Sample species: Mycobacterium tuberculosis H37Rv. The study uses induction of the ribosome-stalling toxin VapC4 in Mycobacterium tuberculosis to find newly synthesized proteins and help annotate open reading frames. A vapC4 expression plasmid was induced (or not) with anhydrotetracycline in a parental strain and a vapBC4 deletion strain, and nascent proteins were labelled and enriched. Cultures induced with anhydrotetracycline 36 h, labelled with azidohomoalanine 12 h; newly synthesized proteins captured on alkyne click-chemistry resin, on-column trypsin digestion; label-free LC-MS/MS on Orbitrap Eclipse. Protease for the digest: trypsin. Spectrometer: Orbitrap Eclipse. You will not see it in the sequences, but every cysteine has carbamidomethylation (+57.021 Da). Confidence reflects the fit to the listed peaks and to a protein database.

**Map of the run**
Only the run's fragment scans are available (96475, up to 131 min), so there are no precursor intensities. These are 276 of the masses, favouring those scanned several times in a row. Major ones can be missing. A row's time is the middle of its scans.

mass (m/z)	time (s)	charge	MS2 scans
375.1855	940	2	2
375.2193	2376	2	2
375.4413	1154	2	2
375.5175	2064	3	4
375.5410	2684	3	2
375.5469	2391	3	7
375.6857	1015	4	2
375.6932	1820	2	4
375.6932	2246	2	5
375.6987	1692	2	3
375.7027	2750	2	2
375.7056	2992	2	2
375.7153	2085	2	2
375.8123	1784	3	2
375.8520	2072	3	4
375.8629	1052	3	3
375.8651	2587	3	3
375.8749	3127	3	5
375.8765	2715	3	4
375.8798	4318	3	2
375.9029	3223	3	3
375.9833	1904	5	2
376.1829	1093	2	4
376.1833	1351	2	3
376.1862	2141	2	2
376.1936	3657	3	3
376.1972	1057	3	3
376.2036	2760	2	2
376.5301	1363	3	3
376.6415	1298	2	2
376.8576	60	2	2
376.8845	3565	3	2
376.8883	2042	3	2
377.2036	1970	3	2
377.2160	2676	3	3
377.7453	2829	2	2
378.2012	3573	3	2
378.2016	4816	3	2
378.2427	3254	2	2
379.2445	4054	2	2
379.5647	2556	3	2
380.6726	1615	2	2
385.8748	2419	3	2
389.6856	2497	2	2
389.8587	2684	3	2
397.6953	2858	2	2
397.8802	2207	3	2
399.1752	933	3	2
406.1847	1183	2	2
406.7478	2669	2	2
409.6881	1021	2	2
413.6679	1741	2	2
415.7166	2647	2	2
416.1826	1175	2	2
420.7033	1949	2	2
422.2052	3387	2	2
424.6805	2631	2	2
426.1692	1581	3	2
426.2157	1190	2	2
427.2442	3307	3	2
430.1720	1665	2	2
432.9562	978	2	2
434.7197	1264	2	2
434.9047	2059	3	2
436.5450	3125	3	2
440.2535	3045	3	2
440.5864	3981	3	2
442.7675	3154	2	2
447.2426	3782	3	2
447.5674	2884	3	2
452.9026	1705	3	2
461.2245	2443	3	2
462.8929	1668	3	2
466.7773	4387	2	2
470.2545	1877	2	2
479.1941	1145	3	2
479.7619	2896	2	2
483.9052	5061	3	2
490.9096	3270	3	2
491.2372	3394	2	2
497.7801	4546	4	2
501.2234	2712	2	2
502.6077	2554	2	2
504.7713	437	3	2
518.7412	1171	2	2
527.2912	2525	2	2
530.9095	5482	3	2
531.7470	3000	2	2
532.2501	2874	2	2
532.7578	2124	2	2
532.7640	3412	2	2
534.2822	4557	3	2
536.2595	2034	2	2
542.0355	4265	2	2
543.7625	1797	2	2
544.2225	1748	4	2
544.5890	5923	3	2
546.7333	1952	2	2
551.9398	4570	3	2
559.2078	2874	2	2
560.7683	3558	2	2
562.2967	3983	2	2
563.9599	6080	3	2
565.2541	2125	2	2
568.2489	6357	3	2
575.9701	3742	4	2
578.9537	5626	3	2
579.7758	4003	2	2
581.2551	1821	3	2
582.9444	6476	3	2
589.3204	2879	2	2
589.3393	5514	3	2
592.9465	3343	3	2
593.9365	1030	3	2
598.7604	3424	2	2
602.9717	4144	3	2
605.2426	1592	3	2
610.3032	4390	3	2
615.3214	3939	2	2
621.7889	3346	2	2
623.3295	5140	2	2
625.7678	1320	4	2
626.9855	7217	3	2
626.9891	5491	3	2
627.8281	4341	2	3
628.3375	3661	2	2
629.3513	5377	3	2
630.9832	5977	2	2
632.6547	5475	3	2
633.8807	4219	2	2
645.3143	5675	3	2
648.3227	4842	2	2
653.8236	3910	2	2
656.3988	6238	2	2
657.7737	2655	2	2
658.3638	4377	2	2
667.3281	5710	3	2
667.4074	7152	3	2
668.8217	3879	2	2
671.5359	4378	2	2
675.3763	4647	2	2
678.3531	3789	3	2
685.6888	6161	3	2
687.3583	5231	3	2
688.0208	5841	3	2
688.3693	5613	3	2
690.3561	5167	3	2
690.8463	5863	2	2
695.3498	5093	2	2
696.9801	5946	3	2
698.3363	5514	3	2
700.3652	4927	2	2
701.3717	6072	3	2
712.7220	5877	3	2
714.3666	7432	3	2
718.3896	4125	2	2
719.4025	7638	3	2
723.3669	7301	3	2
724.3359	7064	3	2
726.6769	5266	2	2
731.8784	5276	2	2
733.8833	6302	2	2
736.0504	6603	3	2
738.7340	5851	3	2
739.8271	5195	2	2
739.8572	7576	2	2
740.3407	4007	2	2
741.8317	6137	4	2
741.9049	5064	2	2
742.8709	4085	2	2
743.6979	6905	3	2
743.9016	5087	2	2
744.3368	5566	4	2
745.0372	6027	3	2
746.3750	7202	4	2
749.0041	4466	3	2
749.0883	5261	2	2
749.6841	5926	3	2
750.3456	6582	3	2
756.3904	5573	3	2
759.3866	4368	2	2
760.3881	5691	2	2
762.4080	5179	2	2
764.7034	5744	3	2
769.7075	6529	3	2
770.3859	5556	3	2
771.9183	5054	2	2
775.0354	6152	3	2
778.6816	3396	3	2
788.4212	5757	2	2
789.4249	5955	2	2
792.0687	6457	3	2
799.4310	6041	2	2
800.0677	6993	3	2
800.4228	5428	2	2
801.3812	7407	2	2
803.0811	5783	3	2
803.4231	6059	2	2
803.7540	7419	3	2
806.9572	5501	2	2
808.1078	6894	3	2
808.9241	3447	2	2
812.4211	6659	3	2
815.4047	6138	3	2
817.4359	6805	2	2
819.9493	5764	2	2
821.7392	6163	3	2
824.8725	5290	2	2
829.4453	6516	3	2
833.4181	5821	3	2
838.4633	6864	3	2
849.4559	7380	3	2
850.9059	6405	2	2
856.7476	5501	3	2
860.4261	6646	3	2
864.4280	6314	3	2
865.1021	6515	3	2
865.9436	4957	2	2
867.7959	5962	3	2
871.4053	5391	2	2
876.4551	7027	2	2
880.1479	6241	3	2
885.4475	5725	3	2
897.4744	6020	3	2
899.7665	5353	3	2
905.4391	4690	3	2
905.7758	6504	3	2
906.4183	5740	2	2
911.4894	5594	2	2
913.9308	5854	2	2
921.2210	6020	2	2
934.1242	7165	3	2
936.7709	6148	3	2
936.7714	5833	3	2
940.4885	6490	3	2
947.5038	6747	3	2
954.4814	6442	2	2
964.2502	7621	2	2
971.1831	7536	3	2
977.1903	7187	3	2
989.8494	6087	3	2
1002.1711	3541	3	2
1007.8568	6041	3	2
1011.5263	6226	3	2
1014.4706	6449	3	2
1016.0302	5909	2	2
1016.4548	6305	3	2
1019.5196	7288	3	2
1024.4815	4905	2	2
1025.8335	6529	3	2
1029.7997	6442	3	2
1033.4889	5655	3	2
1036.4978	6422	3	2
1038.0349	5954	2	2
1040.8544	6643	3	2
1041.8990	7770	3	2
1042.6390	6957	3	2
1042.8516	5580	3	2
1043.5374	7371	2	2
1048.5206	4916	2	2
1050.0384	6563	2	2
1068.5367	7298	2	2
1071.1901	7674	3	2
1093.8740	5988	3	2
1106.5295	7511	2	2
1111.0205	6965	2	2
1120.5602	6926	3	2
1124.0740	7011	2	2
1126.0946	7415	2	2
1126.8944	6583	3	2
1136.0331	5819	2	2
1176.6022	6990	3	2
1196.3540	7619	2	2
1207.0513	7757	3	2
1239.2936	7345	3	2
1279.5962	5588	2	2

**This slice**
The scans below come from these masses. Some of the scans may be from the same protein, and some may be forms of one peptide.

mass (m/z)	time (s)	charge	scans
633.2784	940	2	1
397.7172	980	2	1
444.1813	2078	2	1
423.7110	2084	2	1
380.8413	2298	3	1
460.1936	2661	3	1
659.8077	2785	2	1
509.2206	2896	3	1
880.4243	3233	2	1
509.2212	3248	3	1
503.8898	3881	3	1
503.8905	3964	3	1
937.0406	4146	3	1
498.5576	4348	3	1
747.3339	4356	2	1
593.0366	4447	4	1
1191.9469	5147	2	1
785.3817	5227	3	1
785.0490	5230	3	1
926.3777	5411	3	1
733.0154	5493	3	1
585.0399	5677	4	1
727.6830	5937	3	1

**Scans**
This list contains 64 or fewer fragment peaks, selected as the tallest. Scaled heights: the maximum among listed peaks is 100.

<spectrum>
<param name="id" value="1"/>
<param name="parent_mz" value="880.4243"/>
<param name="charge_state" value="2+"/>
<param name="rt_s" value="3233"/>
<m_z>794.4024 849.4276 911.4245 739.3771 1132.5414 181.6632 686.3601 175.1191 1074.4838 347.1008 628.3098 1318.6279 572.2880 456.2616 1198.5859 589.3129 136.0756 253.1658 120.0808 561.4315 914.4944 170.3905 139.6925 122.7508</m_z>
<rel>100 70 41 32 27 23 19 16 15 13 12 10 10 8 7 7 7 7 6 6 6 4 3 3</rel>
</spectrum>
Ion assignments: 175.1191 [y1 +R], 589.3129 [y5], 686.3601 [y6 +P], 849.4276 [y7 +Y], 1132.5414 [y10 +PAD], 1318.6279 [y12 +GE], 794.4024 [y14 2+ +LR], 628.3098 [b6], 911.4245 [b9 +PAD], 1074.4838 [b10 +Y], 572.2880 [y5-NH3], 136.0756 [Y immonium]
Suggested sequence: GDLRGEPADYPPPGYR (90%)

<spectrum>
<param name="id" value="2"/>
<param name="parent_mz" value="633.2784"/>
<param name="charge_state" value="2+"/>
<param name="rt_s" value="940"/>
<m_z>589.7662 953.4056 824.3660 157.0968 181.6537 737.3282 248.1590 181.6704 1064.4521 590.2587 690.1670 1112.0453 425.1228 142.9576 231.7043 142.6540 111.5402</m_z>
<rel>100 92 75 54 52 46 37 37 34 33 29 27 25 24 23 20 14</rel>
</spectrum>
Ion assignments: 248.1590 [y2 +TK], 737.3282 [y7], 824.3660 [y8 +S], 953.4056 [y9 +E], 589.7662 [y11 2+ +PQ], 1064.4521 [y10-NH3], 157.0968 [a2]
Suggested sequence: SPQESSSEGETK (90%)

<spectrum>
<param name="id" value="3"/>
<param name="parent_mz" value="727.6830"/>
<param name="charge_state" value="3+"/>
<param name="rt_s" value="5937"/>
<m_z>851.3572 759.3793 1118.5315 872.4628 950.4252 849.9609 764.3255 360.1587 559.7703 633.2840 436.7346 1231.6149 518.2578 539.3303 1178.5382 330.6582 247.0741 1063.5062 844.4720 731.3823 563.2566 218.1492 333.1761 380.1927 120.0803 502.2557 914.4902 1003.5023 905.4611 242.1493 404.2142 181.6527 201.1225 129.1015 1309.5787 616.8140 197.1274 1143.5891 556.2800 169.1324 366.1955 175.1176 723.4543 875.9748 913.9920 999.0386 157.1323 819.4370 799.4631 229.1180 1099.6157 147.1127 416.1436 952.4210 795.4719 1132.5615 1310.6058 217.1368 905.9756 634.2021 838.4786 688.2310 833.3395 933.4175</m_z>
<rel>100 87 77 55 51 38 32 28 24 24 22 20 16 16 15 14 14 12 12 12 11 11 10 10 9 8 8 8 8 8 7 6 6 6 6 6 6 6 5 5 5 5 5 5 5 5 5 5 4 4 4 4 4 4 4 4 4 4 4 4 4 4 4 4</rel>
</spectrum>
Ion assignments: 147.1127 [y1 +K], 218.1492 [y2 +A], 333.1761 [y3 +D], 404.2142 [y4 +A], 518.2578 [y5 +N], 633.2840 [y6 +D], 764.3255 [y7 +M], 851.3572 [y8 +S], 950.4252 [y9 +V], 1063.5062 [y10 +L], 1178.5382 [y11 +D], 1309.5787 [y12 +M], 563.2566 [b5], 330.6582 [b6 2+ +P], 759.3793 [b7 +V], 380.1927 [b7 2+], 872.4628 [b8 +I], 436.7346 [b8 2+], 1003.5023 [b9 +M], 502.2557 [b9 2+], 1118.5315 [b10 +D], 559.7703 [b10 2+], 1231.6149 [b11 +L], 129.1015 [y1-H2O], 201.1225 [y2-NH3], 833.3395 [y8-H2O], 731.3823 [a7], 844.4720 [a8], 169.1324 [internal PV-CO], 197.1274 [internal PV], 229.1180 [internal DL], 247.0741 [internal MD], 360.1587 [internal IMD], 416.1436 [internal DNAD], 556.2800 [internal PVIMD], 120.0803 [F immonium]
Suggested sequence: FRDGSPVIMDLVSMDNADAK (99%)

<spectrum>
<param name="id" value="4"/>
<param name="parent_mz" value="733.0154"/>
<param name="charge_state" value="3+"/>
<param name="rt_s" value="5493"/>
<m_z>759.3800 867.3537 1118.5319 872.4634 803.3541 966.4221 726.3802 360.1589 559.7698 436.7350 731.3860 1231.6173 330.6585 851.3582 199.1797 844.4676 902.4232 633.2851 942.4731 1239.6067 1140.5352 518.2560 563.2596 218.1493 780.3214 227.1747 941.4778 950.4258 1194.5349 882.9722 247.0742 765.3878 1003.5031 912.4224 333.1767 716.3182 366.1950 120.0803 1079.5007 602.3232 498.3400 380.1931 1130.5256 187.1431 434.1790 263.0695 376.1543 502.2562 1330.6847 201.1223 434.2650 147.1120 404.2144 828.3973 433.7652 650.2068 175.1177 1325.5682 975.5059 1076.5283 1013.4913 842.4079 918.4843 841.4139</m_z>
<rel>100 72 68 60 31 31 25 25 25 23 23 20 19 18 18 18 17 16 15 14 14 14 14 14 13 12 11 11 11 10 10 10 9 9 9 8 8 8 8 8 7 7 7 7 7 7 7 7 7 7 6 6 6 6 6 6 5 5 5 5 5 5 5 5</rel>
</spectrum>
Relative to scan 3, the neutral mass is about 16.00 Da heavier. The peaks in common include that scan's b10 2+, b11, y1, y2, y3, y4, y5 and y6. Moved by the same mass: that scan's y7 to 780.3214, y8 to 867.3537, y9 to 966.4221, y10 to 1079.5007, y11 to 1194.5349.
Ion assignments: 147.1120 [y1 +K], 218.1493 [y2 +A], 333.1767 [y3 +D], 404.2144 [y4 +A], 518.2560 [y5 +N], 633.2851 [y6 +D], 780.3214 [y7 +M(ox)], 867.3537 [y8 +S], 434.1790 [y8 2+], 966.4221 [y9 +V], 1079.5007 [y10 +L], 1194.5349 [y11 +D], 1325.5682 [y12 +M], 563.2596 [b5], 330.6585 [b6 2+ +P], 759.3800 [b7 +V], 380.1931 [b7 2+], 872.4634 [b8 +I], 436.7350 [b8 2+], 1003.5031 [b9 +M], 502.2562 [b9 2+], 1118.5319 [b10 +D], 559.7698 [b10 2+], 1231.6173 [b11 +L], 1330.6847 [b12 +V], 201.1223 [y2-NH3], 716.3182 [y7-CH4SO], 803.3541 [y8-CH4SO], 902.4232 [y9-CH4SO], 731.3860 [a7], 844.4676 [a8], 975.5059 [a9], 247.0742 [internal MD], 263.0695 [internal M(ox)D], 360.1589 [internal IMD], 120.0803 [F immonium]
Suggested sequence: FRDGSPVIMDLVSM(ox)DNADAK (99%)
Further peaks fit a co-eluting peptide: LIVDLM(ox)YEGGLAR [z=2] - 175.1177 [y1], 227.1747 [b2], 602.3232 [y6], 765.3878 [y7], 912.4224 [y8], 1140.5352 [y10], 1239.6067 [y11]

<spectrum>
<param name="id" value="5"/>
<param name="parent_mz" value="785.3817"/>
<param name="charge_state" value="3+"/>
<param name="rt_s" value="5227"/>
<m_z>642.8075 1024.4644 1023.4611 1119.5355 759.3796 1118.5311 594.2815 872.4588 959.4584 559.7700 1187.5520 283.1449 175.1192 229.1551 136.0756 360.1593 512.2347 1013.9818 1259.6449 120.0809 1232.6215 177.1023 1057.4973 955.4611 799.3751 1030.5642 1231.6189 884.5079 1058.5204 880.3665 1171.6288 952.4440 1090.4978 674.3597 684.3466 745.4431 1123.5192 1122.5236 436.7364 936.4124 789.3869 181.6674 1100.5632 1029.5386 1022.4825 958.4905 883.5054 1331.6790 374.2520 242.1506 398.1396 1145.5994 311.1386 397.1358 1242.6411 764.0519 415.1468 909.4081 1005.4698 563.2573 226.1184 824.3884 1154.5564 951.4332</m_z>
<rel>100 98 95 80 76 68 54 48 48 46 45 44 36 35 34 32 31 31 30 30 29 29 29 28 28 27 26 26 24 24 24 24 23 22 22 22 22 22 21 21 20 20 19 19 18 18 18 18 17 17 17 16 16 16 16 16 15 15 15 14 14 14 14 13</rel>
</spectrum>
Ion assignments: 175.1192 [y1 +R], 374.2520 [y3 +AK], 674.3597 [y6 +NAD], 789.3869 [y7 +D], 1023.4611 [y9 +SM(ox)], 512.2347 [y9 2+], 1122.5236 [y10 +V], 563.2573 [b5], 759.3796 [b7 +PV], 872.4588 [b8 +I], 436.7364 [b8 2+], 1118.5311 [b10 +MD], 559.7700 [b10 2+], 1231.6189 [b11 +L], 1058.5204 [y10-CH4SO], 959.4584 [y18-NH3 2+], 360.1593 [internal IMD], 120.0809 [F immonium], 1024.4644 [y9 iso1], 1119.5355 [b10 iso1], 1123.5192 [y10 iso1], 1232.6215 [b11 iso1]
Suggested sequence: FRDGSPVIMDLVSM(ox)DNADAKR with an M+1 precursor (99%)

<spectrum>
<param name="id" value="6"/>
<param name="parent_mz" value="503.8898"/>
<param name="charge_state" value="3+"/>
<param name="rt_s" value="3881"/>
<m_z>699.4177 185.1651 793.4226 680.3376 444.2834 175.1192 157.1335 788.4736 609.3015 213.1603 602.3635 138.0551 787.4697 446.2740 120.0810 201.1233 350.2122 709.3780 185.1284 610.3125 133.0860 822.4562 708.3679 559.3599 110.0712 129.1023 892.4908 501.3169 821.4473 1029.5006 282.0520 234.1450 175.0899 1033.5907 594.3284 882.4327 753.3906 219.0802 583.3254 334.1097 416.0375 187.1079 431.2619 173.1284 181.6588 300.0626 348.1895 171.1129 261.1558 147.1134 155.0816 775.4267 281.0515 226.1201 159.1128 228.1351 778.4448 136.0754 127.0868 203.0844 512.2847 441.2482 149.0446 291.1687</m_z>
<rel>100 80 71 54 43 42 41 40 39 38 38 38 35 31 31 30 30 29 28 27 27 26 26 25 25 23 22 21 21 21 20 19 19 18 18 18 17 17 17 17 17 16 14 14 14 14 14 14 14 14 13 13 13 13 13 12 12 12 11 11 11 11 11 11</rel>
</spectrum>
Ion assignments: 147.1134 [y1 +K], 234.1450 [y2 +S], 444.2834 [y4 +PL], 753.3906 [y7 +DGH], 882.4327 [y8 +E], 1029.5006 [y9 +F], 203.0844 [b2 +MA], 129.1023 [y1-H2O], 175.0899 [a2], 110.0712 [H immonium], 120.0810 [F immonium]
Suggested sequence: MAMM(ox)FEDGHPLSK (45%); or MAM(ox)MFEDGHPLSK (30%); or M(ox)AMMFEDGHPLSK (15%)
These differ only in where the modification sits.
Further peaks fit a co-eluting peptide: LAINYGLNK [z=2] - 185.1284 [b2], 261.1558 [y2], 431.2619 [y4], 594.3284 [y5], 708.3679 [y6], 821.4473 [y7], 892.4908 [y8]

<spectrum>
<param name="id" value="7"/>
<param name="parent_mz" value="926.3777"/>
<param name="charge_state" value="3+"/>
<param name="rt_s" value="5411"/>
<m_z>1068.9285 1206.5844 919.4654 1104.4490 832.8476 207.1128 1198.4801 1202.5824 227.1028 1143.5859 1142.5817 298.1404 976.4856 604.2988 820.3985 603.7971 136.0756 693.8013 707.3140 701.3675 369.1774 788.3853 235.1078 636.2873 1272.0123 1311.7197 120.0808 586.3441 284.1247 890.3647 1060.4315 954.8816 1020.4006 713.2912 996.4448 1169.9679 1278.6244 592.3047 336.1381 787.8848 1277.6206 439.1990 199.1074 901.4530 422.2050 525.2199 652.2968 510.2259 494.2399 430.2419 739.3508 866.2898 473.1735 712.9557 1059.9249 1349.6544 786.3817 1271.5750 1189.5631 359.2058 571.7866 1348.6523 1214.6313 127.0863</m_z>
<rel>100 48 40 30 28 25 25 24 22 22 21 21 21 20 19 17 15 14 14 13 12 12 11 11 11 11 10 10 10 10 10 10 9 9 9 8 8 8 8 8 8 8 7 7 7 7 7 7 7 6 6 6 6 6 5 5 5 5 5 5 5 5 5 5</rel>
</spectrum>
Ion assignments: 359.2058 [y3 +PSR], 430.2419 [y4 +A], 586.3441 [y5 +R], 701.3675 [y6 +D], 1271.5750 [y10], 636.2873 [y10 2+], 693.8013 [y11 2+ +D], 832.8476 [y13 2+ +YD], 890.3647 [y14 2+ +D], 954.8816 [y15 2+ +E], 1020.4006 [y16 2+ +M], 1068.9285 [y17 2+ +P], 1104.4490 [y18 2+ +A], 1169.9679 [y19 2+ +M], 1198.4801 [y20 2+ +G], 1272.0123 [y21 2+ +F], 235.1078 [b2 +AY], 439.1990 [b4 +FG], 1059.9249 [y17-H2O 2+], 207.1128 [a2], 336.1381 [internal FGM], 473.1735 [internal PMED], 120.0808 [F immonium], 136.0756 [Y immonium], 1060.4315 [y17-H2O 2+ iso1]
Suggested sequence: AYFGMAPMEDYDDEYYDDRAPSR (99%)

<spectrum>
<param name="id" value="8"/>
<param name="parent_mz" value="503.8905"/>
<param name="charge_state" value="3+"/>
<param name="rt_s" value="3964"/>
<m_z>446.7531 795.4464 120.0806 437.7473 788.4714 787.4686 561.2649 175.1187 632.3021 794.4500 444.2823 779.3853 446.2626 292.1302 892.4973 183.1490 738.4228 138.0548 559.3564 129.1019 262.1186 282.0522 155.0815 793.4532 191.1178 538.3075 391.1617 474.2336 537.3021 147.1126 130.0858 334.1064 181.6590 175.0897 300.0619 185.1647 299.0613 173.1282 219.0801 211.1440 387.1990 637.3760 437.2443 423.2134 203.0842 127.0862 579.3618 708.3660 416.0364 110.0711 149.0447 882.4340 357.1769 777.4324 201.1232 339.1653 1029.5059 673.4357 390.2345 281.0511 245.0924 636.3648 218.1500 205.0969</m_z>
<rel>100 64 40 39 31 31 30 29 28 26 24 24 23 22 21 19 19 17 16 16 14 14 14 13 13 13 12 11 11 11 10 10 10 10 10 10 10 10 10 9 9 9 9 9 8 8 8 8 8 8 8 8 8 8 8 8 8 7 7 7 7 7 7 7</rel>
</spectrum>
Ion assignments: 147.1126 [y1 +K], 444.2823 [y4 +PLS], 882.4340 [y8], 1029.5059 [y9 +F], 203.0842 [b2 +MA], 129.1019 [y1-H2O], 130.0858 [y1-NH3], 175.0897 [a2], 110.0711 [H immonium], 120.0806 [F immonium]
Suggested sequence: MAMM(ox)FEDGHPLSK (45%); or MAM(ox)MFEDGHPLSK (30%); or M(ox)AMMFEDGHPLSK (15%)
These differ only in where the modification sits.

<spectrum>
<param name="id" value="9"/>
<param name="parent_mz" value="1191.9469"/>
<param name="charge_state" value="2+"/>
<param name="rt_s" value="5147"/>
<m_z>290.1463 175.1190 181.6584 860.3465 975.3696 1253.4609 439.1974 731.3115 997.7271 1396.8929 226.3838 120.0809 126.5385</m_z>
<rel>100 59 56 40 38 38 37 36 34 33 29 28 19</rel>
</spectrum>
Ion assignments: 175.1190 [y1 +R], 290.1463 [y2 +D], 860.3465 [y6], 975.3696 [y7 +D], 1253.4609 [y9 +YD], 439.1974 [b4], 120.0809 [F immonium]
Suggested sequence: AYFGMAPM(ox)EDYDDEYYDDR with an M+1 precursor (75%); or AYFGM(ox)APMEDYDDEYYDDR with an M+1 precursor (10%)
These differ only in where the modification sits.

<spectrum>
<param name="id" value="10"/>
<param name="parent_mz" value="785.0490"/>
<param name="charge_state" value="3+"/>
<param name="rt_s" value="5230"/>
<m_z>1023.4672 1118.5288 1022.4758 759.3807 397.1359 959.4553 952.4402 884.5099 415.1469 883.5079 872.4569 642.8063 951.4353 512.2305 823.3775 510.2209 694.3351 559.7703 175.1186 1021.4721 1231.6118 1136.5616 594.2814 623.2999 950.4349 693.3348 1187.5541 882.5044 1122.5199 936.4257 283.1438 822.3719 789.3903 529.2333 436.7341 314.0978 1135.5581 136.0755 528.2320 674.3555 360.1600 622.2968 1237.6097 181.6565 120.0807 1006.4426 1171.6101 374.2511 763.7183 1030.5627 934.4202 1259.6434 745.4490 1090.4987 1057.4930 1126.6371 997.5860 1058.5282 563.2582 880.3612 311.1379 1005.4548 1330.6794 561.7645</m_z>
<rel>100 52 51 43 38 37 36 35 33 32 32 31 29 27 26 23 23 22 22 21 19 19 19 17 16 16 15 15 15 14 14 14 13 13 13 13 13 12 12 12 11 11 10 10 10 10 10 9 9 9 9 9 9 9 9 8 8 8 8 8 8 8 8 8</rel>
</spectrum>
Relative to scan 4, this peptide measures about 156.10 Da heavier. The peaks in common include scan 4's b5, b7, b8, b8 2+, b10, b10 2+, b11 and b12. Moved by the same mass: scan 4's y2 to 374.2511 (y3 here), y5 to 674.3555 (y6 here), y6 to 789.3903 (y7 here), y7 to 936.4257 (y8 here), y8 to 1023.4672 (y9 here).
Ion assignments: 175.1186 [y1 +R], 374.2511 [y3 +AK], 674.3555 [y6 +NAD], 789.3903 [y7 +D], 936.4257 [y8 +M(ox)], 1023.4672 [y9 +S], 512.2305 [y9 2+], 1122.5199 [y10 +V], 561.7645 [y10 2+], 563.2582 [b5], 759.3807 [b7 +PV], 872.4569 [b8 +I], 436.7341 [b8 2+], 1118.5288 [b10 +MD], 559.7703 [b10 2+], 1231.6118 [b11 +L], 1330.6794 [b12 +V], 1005.4548 [y9-H2O], 1058.5282 [y10-CH4SO], 1171.6101 [y11-CH4SO], 959.4553 [y18-NH3 2+], 763.7183 [parent-CH4SO 3+], 360.1600 [internal IMD], 120.0807 [F immonium]
Suggested sequence: FRDGSPVIMDLVSM(ox)DNADAKR (99%)

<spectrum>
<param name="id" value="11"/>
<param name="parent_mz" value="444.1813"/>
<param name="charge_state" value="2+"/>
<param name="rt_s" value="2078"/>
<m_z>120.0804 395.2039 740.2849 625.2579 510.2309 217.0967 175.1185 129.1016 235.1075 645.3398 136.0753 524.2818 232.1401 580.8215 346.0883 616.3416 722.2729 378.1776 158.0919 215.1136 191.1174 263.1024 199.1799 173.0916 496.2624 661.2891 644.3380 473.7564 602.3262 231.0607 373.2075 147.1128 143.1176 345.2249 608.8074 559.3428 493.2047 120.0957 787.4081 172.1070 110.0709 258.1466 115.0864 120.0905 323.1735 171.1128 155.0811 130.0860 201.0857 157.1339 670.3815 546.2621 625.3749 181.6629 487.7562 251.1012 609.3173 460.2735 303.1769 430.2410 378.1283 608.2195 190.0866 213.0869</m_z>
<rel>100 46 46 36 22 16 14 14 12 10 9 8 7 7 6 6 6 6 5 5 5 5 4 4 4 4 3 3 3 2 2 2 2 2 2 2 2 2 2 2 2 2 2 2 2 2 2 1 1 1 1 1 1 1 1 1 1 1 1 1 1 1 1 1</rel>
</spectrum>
Ion assignments: 175.1185 [y1 +R], 232.1401 [y2 +G], 395.2039 [y3 +Y], 510.2309 [y4 +D], 625.2579 [y5 +D], 740.2849 [y6 +D], 263.1024 [b2 +FD], 378.1283 [b3 +D], 158.0919 [y1-NH3], 215.1136 [y2-NH3], 378.1776 [y3-NH3], 493.2047 [y4-NH3], 722.2729 [y6-H2O], 235.1075 [a2], 231.0607 [internal DD], 346.0883 [internal DDD], 120.0804 [F immonium], 136.0753 [Y immonium]
Suggested sequence: FDDDYGR (99%)

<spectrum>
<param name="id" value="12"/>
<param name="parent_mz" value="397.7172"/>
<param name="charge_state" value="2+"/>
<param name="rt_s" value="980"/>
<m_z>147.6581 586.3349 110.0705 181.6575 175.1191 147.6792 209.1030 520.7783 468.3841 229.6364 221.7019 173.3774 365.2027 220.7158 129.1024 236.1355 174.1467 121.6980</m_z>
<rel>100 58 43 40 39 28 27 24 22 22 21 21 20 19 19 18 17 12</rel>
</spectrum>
Ion assignments: 175.1191 [y1 +R], 586.3349 [y6], 209.1030 [b2 +AH], 110.0705 [H immonium]
Suggested sequence: AHGPVASR (85%); or another sequence or form (15%)

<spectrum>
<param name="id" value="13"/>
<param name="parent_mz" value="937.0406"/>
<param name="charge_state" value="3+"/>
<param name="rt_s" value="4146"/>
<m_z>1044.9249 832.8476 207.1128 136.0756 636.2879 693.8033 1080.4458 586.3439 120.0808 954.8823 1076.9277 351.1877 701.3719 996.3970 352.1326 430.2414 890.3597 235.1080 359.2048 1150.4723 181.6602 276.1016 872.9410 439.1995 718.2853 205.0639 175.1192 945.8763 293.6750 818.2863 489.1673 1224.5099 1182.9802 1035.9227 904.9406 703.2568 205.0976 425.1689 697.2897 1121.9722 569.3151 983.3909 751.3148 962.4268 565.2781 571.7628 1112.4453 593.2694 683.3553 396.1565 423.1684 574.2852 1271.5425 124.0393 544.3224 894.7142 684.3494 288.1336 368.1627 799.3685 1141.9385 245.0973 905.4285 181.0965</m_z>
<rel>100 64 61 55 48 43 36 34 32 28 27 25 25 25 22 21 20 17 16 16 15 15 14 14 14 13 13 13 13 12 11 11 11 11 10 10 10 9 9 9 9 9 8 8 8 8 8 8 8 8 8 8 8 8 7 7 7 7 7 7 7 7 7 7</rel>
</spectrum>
Relative to scan 7, this peptide measures about 31.99 Da heavier. The peaks in common include scan 7's y4, y5, y6, y10 2+, y11 2+, y13 2+, y14 2+ and y15 2+.
Ion assignments: 175.1192 [y1 +R], 359.2048 [y3 +PS], 430.2414 [y4 +A], 586.3439 [y5 +R], 293.6750 [y5 2+], 701.3719 [y6 +D], 351.1877 [y6 2+], 571.7628 [y9 2+ +YYD], 636.2879 [y10 2+ +E], 693.8033 [y11 2+ +D], 751.3148 [y12 2+ +D], 832.8476 [y13 2+ +Y], 890.3597 [y14 2+ +D], 954.8823 [y15 2+ +E], 1076.9277 [y17 2+ +PM(ox)], 1112.4453 [y18 2+ +A], 235.1080 [b2 +AY], 439.1995 [b4 +FG], 569.3151 [y5-NH3], 683.3553 [y6-H2O], 684.3494 [y6-NH3], 799.3685 [y7-NH3], 962.4268 [y8-NH3], 945.8763 [y15-H2O 2+], 1044.9249 [y17-CH4SO 2+], 1080.4458 [y18-CH4SO 2+], 593.2694 [b6-CH4SO], 207.1128 [a2], 205.0639 [internal GM(ox)], 205.0976 [internal FG], 245.0973 [internal PM(ox)], 276.1016 [internal GM(ox)A], 352.1326 [internal FGM(ox)], 368.1627 [internal YFG], 423.1684 [internal FGM(ox)A], 489.1673 [internal PM(ox)ED], 120.0808 [F immonium], 136.0756 [Y immonium]
Suggested sequence: AYFGM(ox)APM(ox)EDYDDEYYDDRAPSR (99%)

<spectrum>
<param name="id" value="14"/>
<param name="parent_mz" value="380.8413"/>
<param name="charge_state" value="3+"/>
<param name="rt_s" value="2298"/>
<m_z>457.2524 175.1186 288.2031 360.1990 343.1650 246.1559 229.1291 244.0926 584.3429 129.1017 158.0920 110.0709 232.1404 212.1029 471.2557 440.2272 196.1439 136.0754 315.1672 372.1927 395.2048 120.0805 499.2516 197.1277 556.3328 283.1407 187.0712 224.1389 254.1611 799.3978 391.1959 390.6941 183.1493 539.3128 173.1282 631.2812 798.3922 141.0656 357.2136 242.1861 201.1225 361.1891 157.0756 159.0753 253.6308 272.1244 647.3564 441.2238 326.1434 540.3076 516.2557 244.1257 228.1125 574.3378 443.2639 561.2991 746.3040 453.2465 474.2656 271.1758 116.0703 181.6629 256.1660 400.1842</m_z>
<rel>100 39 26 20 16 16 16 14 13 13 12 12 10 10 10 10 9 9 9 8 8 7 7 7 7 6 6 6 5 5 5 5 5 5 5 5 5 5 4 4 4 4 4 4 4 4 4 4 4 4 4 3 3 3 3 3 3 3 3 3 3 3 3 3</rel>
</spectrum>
Compared with scan 11, the neutral mass is about 253.15 Da heavier. The peaks in common include scan 11's y1, y2 and y3. Moved by the same mass: that scan's b2 to 516.2557 (b4 here), b3 to 631.2812 (b5 here).
Ion assignments: 175.1186 [y1 +R], 232.1404 [y2 +G], 395.2048 [y3 +Y], 254.1611 [b2 +PR], 516.2557 [b4 +FD], 631.2812 [b5 +D], 746.3040 [b6 +D], 158.0920 [y1-NH3], 120.0805 [F immonium], 136.0754 [Y immonium]
Suggested sequence: PRFDDDYGR (99%)

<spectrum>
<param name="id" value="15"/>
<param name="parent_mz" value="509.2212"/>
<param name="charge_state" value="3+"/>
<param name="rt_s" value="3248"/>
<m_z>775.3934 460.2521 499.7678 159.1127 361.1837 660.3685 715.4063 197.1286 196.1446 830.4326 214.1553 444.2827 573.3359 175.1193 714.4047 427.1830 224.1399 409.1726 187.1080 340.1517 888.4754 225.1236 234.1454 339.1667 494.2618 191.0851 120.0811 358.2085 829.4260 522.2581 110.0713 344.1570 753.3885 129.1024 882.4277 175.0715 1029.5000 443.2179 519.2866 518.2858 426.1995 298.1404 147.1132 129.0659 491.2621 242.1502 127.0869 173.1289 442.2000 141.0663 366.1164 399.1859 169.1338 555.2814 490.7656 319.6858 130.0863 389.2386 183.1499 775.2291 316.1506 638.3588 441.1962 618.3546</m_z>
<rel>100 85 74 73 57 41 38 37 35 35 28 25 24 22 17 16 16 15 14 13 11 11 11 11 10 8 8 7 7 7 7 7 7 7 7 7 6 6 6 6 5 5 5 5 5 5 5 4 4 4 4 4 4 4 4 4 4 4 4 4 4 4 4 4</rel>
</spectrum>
Ion assignments: 147.1132 [y1 +K], 234.1454 [y2 +S], 444.2827 [y4 +PL], 638.3588 [y6 +GH], 319.6858 [y6 2+], 753.3885 [y7 +D], 882.4277 [y8 +E], 1029.5000 [y9 +F], 366.1164 [b3 +M(ox)AM(ox)], 129.1024 [y1-H2O], 130.0863 [y1-NH3], 191.0851 [a2], 110.0713 [H immonium], 120.0811 [F immonium]
Suggested sequence: M(ox)AM(ox)MFEDGHPLSK (45%); or MAM(ox)M(ox)FEDGHPLSK (40%); or another sequence or form (15%)
These differ only in where the modification sits.
Further peaks fit a co-eluting peptide: QLDSIVGER [z=2] - 175.1193 [y1], 242.1502 [b2], 361.1837 [y3], 460.2521 [y4], 573.3359 [y5], 660.3685 [y6], 775.3934 [y7], 888.4754 [y8]

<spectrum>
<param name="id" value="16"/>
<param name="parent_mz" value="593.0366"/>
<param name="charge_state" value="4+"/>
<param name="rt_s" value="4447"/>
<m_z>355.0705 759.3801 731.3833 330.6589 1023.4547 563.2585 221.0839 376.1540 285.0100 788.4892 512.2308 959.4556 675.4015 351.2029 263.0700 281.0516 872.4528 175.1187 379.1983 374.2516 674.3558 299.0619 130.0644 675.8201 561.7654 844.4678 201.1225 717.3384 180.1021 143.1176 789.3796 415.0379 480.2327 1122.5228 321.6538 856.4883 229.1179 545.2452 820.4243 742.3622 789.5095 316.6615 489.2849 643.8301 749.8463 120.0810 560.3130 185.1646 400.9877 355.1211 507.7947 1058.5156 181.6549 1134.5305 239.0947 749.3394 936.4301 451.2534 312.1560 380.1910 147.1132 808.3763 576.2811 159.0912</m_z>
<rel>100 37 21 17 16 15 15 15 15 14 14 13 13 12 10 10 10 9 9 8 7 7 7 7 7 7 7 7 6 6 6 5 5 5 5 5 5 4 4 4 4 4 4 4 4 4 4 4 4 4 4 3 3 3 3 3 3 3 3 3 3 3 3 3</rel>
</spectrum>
Relative to scan 10, this peptide measures about 15.99 Da heavier. Shared peaks include scan 10's y3, y6, y7, y8, y9, y9 2+, y10 and y10 2+. Moved by the same mass: scan 10's b10 to 1134.5305.
Ion assignments: 175.1187 [y1 +R], 374.2516 [y3 +AK], 560.3130 [y5 +AD], 674.3558 [y6 +N], 789.3796 [y7 +D], 936.4301 [y8 +M(ox)], 1023.4547 [y9 +S], 512.2308 [y9 2+], 1122.5228 [y10 +V], 561.7654 [y10 2+], 675.8201 [y12 2+ +DL], 749.3394 [y13 2+ +M(ox)], 563.2585 [b5], 330.6589 [b6 2+ +P], 759.3801 [b7 +V], 380.1910 [b7 2+], 1134.5305 [b10 +IM(ox)D], 959.4556 [y9-CH4SO], 480.2327 [y9-CH4SO 2+], 717.3384 [y13-CH4SO 2+], 545.2452 [b5-H2O], 321.6538 [b6-H2O 2+], 731.3833 [a7], 376.1540 [internal IM(ox)D], 120.0810 [F immonium], 749.8463 [y13 2+ iso1]
Suggested sequence: FRDGSPVIM(ox)DLVSM(ox)DNADAKR (99%)

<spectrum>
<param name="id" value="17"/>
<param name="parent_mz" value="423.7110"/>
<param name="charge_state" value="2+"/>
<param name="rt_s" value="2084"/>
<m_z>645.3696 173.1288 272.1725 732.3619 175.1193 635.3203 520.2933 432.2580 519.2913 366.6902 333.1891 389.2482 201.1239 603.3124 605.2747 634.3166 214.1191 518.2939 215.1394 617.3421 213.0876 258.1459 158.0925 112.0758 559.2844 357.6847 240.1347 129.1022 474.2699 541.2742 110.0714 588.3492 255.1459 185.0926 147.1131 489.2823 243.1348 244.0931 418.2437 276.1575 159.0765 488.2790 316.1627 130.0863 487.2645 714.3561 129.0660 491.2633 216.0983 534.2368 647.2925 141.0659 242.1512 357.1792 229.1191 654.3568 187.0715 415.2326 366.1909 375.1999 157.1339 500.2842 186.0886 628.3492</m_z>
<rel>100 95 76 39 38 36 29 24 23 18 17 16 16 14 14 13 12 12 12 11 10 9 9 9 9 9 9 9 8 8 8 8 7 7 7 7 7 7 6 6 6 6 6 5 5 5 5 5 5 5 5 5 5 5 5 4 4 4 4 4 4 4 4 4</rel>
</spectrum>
Ion assignments: 175.1193 [y1 +R], 272.1725 [y2 +P], 534.2368 [y4 +M(ox)D], 605.2747 [y5 +A], 129.0660 [b2 +GA], 242.1512 [b3 +L], 158.0925 [y1-NH3], 255.1459 [y2-NH3], 541.2742 [y5-CH4SO], 654.3568 [y6-CH4SO]
Suggested sequence: GALAM(ox)DPR (99%)

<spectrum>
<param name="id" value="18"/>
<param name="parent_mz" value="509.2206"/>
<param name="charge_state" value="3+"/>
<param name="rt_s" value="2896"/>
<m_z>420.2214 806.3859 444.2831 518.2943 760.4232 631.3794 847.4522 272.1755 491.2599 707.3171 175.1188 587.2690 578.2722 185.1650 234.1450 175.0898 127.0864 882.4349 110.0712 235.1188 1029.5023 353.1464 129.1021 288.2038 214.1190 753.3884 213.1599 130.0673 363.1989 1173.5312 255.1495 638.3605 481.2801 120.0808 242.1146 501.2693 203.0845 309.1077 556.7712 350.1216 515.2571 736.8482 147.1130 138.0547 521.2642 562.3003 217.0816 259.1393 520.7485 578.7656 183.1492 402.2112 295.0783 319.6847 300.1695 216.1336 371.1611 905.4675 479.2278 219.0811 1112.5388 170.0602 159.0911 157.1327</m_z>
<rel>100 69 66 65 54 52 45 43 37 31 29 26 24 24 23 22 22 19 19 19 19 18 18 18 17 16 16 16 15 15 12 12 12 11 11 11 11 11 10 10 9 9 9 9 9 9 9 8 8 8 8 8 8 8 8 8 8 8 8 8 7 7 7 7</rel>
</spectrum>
Ion assignments: 147.1130 [y1 +K], 234.1450 [y2 +S], 444.2831 [y4 +PL], 638.3605 [y6 +GH], 319.6847 [y6 2+], 753.3884 [y7 +D], 882.4349 [y8 +E], 1029.5023 [y9 +F], 515.2571 [y9 2+], 203.0845 [b2 +MA], 350.1216 [b3 +M(ox)], 129.1021 [y1-H2O], 216.1336 [y2-H2O], 1112.5388 [y10-CH4SO], 175.0898 [a2], 110.0712 [H immonium], 120.0808 [F immonium]
Suggested sequence: MAM(ox)M(ox)FEDGHPLSK (70%); or M(ox)AMM(ox)FEDGHPLSK (25%)
These differ only in where the modification sits.

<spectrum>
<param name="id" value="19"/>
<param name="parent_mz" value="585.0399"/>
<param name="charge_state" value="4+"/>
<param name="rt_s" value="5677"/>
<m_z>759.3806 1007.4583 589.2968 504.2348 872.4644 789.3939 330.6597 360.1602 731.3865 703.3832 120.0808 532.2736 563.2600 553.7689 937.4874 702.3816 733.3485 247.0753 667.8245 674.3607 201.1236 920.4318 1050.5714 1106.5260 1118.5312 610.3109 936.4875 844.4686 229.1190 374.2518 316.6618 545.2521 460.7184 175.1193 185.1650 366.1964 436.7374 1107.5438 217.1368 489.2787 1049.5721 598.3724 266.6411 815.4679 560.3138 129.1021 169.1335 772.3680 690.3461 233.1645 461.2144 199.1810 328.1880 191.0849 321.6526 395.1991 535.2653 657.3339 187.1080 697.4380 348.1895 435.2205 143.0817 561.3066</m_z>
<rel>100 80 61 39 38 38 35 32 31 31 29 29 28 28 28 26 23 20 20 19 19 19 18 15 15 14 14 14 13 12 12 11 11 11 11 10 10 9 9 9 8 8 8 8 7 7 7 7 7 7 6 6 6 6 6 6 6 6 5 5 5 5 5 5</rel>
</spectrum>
Against scan 10, the neutral mass is about 15.99 Da lighter. Shared peaks include scan 10's b7, b8, b8 2+, b10, y1, y3, y6 and y7. Shifted by that mass, divided by the ion's charge: scan 10's y8 to 920.4318, y9 to 1007.4583, y9 2+ to 504.2348, y10 to 1106.5260, y10 2+ to 553.7689.
Ion assignments: 175.1193 [y1 +R], 374.2518 [y3 +AK], 489.2787 [y4 +D], 560.3138 [y5 +A], 674.3607 [y6 +N], 789.3939 [y7 +D], 395.1991 [y7 2+], 920.4318 [y8 +M], 460.7184 [y8 2+], 1007.4583 [y9 +S], 504.2348 [y9 2+], 1106.5260 [y10 +V], 553.7689 [y10 2+], 610.3109 [y11 2+ +L], 667.8245 [y12 2+ +D], 733.3485 [y13 2+ +M], 563.2600 [b5], 330.6597 [b6 2+ +P], 759.3806 [b7 +V], 872.4644 [b8 +I], 436.7374 [b8 2+], 1118.5312 [b10 +MD], 657.3339 [y6-NH3], 772.3680 [y7-NH3], 545.2521 [b5-H2O], 321.6526 [b6-H2O 2+], 535.2653 [a5], 731.3865 [a7], 844.4686 [a8], 187.1080 [internal VS], 247.0753 [internal MD], 328.1880 [internal DLV], 360.1602 [internal IMD], 120.0808 [F immonium]
Suggested sequence: FRDGSPVIMDLVSMDNADAKR (99%)
Further peaks fit a co-eluting peptide: IDKGEFVFLIGPSGSGK [z=3] - 229.1190 [b2], 348.1895 [y4], 435.2205 [y5], 532.2736 [y6], 589.2968 [y7], 690.3461 [b6], 702.3816 [y8], 815.4679 [y9], 936.4875 [b8], 1049.5721 [b9]

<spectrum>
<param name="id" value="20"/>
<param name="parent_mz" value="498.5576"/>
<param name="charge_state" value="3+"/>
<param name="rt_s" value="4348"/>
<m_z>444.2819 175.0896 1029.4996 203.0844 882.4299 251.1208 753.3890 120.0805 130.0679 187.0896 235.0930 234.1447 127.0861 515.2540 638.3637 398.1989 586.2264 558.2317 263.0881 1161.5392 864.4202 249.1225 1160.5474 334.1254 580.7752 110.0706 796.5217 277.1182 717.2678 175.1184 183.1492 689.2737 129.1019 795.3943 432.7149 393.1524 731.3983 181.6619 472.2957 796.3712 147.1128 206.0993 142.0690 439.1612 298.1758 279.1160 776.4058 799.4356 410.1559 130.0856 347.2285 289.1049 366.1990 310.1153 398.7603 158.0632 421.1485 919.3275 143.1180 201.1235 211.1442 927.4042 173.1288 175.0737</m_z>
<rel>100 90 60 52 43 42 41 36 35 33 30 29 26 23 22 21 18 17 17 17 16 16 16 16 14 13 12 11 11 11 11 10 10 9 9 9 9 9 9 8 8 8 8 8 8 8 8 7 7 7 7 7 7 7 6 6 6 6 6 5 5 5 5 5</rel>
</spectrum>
Ion assignments: 147.1128 [y1 +K], 234.1447 [y2 +S], 347.2285 [y3 +L], 444.2819 [y4 +P], 638.3637 [y6 +GH], 753.3890 [y7 +D], 882.4299 [y8 +E], 1029.4996 [y9 +F], 515.2540 [y9 2+], 1160.5474 [y10 +M], 580.7752 [y10 2+], 203.0844 [b2 +MA], 334.1254 [b3 +M], 129.1019 [y1-H2O], 130.0856 [y1-NH3], 864.4202 [y8-H2O], 432.7149 [y8-H2O 2+], 175.0896 [a2], 173.1288 [internal LS-CO], 183.1492 [internal PL-CO], 201.1235 [internal LS], 211.1442 [internal PL], 235.0930 [internal MM-CO], 249.1225 [internal FE-CO], 251.1208 [internal MF-CO], 263.0881 [internal MM], 277.1182 [internal FE], 279.1160 [internal MF], 298.1758 [internal PLS], 310.1153 [internal DGH], 410.1559 [internal MMF], 110.0706 [H immonium], 120.0805 [F immonium]
Suggested sequence: MAMMFEDGHPLSK (99%)

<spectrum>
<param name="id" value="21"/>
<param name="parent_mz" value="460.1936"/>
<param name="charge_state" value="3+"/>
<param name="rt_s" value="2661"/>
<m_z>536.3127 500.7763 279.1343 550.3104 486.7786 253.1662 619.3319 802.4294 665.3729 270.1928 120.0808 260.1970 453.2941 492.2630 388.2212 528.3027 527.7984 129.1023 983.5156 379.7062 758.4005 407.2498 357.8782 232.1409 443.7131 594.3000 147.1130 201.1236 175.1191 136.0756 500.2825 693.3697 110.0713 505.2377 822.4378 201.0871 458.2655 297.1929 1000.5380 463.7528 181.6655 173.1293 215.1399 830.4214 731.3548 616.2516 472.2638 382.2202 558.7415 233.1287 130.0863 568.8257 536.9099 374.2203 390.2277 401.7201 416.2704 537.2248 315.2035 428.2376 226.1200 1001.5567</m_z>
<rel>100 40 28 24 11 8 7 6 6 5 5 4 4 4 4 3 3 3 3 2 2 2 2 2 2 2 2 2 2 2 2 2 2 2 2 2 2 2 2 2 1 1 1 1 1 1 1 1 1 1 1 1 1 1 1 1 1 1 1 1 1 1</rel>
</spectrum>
Ion assignments: 175.1191 [y1 +R], 232.1409 [y2 +G], 443.7131 [y7 2+], 558.7415 [y9 2+ +DD], 616.2516 [y10 2+ +D], 120.0808 [F immonium], 136.0756 [Y immonium]
Suggested sequence: FDDDYGRYDGR (90%)

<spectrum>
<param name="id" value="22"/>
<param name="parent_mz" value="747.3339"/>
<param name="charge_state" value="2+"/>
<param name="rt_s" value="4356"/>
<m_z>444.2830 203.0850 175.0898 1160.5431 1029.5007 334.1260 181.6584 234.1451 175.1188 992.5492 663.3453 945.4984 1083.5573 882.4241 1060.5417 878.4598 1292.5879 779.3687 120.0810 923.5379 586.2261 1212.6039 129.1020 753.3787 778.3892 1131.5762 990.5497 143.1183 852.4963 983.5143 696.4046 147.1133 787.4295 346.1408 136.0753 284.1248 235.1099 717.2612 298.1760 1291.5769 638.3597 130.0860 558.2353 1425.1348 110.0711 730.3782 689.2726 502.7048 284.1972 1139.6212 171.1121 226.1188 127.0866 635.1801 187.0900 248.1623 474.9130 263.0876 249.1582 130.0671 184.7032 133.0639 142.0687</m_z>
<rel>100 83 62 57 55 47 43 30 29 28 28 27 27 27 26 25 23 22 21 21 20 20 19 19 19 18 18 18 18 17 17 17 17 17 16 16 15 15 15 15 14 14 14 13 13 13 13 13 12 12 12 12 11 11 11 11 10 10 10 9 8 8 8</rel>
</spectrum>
Same neutral mass as scan 20, at another charge and at about the same time. Shared peaks include scan 20's y1, y2, y4, y6, y7, y8, y9 and y10.
Ion assignments: 147.1133 [y1 +K], 234.1451 [y2 +S], 444.2830 [y4 +PL], 638.3597 [y6 +GH], 753.3787 [y7 +D], 882.4241 [y8 +E], 1029.5007 [y9 +F], 1160.5431 [y10 +M], 1291.5769 [y11 +M], 203.0850 [b2 +MA], 334.1260 [b3 +M], 129.1020 [y1-H2O], 130.0860 [y1-NH3], 175.0898 [a2], 263.0876 [internal MM], 298.1760 [internal PLS], 110.0711 [H immonium], 120.0810 [F immonium], 1292.5879 [y11 iso1]
Suggested sequence: MAMMFEDGHPLSK (99%)

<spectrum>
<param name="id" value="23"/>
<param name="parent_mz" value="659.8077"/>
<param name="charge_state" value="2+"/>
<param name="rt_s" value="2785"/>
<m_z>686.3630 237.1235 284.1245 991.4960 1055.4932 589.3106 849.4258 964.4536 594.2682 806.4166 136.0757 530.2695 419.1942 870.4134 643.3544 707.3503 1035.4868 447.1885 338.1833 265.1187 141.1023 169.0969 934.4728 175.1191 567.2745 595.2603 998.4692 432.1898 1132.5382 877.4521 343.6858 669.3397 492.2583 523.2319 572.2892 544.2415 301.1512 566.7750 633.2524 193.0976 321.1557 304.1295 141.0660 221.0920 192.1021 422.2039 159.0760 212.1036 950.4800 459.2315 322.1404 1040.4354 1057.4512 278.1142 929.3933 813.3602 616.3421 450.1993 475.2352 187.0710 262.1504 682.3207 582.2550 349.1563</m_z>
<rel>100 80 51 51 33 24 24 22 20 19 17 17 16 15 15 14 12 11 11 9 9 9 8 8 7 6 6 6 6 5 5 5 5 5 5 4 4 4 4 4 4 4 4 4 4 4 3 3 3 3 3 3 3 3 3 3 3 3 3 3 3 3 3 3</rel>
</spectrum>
Relative to scan 1, this peptide measures about 441.23 Da lighter. The peaks in common include scan 1's y1, y5, y6, y7 and y10. Shifted by that mass: scan 1's b6 to 187.0710 (b2 here), b10 to 633.2524 (b6 here).
Ion assignments: 175.1191 [y1 +R], 338.1833 [y2 +Y], 492.2583 [y4 +PG], 589.3106 [y5 +P], 686.3630 [y6 +P], 343.6858 [y6 2+], 849.4258 [y7 +Y], 964.4536 [y8 +D], 1035.4868 [y9 +A], 1132.5382 [y10 +P], 566.7750 [y10 2+], 187.0710 [b2 +GE], 284.1245 [b3 +P], 633.2524 [b6 +ADY], 321.1557 [y2-NH3], 475.2352 [y4-NH3], 572.2892 [y5-NH3], 669.3397 [y6-NH3], 159.0760 [a2], 141.1023 [internal PA-CO], 169.0969 [internal PA], 193.0976 [internal GY-CO], 221.0920 [internal GY], 447.1885 [internal PADY], 544.2415 [internal PADYP], 136.0757 [Y immonium]
Suggested sequence: GEPADYPPPGYR (99%)
Further peaks fit a co-eluting peptide: TYGGAYIAM(ox)NSR [z=2] - 262.1504 [y2], 265.1187 [b2], 322.1404 [b3], 450.1993 [b5], 523.2319 [y4], 594.2682 [y5], 707.3503 [y6], 870.4134 [y7], 998.4692 [y9], 1055.4932 [y10]

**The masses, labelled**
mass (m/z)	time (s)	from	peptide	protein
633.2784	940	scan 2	SPQESSSEGETK	Rv1155A
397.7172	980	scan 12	AHGPVASR	Rv1155A
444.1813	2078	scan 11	FDDDYGR	sepF
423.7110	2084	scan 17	GALAM(ox)DPR	sepF
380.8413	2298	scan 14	PRFDDDYGR	sepF
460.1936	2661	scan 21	FDDDYGRYDGR	sepF
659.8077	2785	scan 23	GEPADYPPPGYR	sepF
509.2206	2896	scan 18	MAM(ox)M(ox)FEDGHPLSK (site uncertain)	sepF
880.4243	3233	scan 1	GDLRGEPADYPPPGYR	sepF
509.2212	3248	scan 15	M(ox)AM(ox)MFEDGHPLSK (site uncertain)	sepF
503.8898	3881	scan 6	MAMM(ox)FEDGHPLSK (site uncertain)	sepF
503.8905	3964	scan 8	MAMM(ox)FEDGHPLSK (site uncertain)	sepF
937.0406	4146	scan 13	AYFGM(ox)APM(ox)EDYDDEYYDDRAPSR	sepF
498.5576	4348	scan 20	MAMMFEDGHPLSK	sepF
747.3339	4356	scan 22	MAMMFEDGHPLSK	sepF
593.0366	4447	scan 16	FRDGSPVIM(ox)DLVSM(ox)DNADAKR	sepF
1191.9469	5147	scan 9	AYFGMAPM(ox)EDYDDEYYDDR with an M+1 precursor (site uncertain)	sepF
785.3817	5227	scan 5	FRDGSPVIMDLVSM(ox)DNADAKR with an M+1 precursor	sepF
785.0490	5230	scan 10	FRDGSPVIMDLVSM(ox)DNADAKR	sepF
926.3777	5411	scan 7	AYFGMAPMEDYDDEYYDDRAPSR	sepF
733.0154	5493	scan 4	FRDGSPVIMDLVSM(ox)DNADAK	sepF
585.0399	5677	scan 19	FRDGSPVIMDLVSMDNADAKR	sepF
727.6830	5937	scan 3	FRDGSPVIMDLVSMDNADAK	sepF

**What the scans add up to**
- Scans 1, 3, 4, 5, 6, 7, 8, 9, 10, 11, 13, 14, 15, 16, 17, 18, 19, 20, 21, 22 and 23: 11 peptides of Cell division protein SepF (sepF, P9WGJ5). These scans cover residues 9-31, 36-48, 59-74, 108-115, 117-129 and 148-168 of its 218 residues.
- Scans 2 and 12: 2 peptides of Uncharacterized protein Rv1155A (Rv1155A, A0A089QKZ7). These scans cover residues 6-17 and 47-54 of its 62 residues.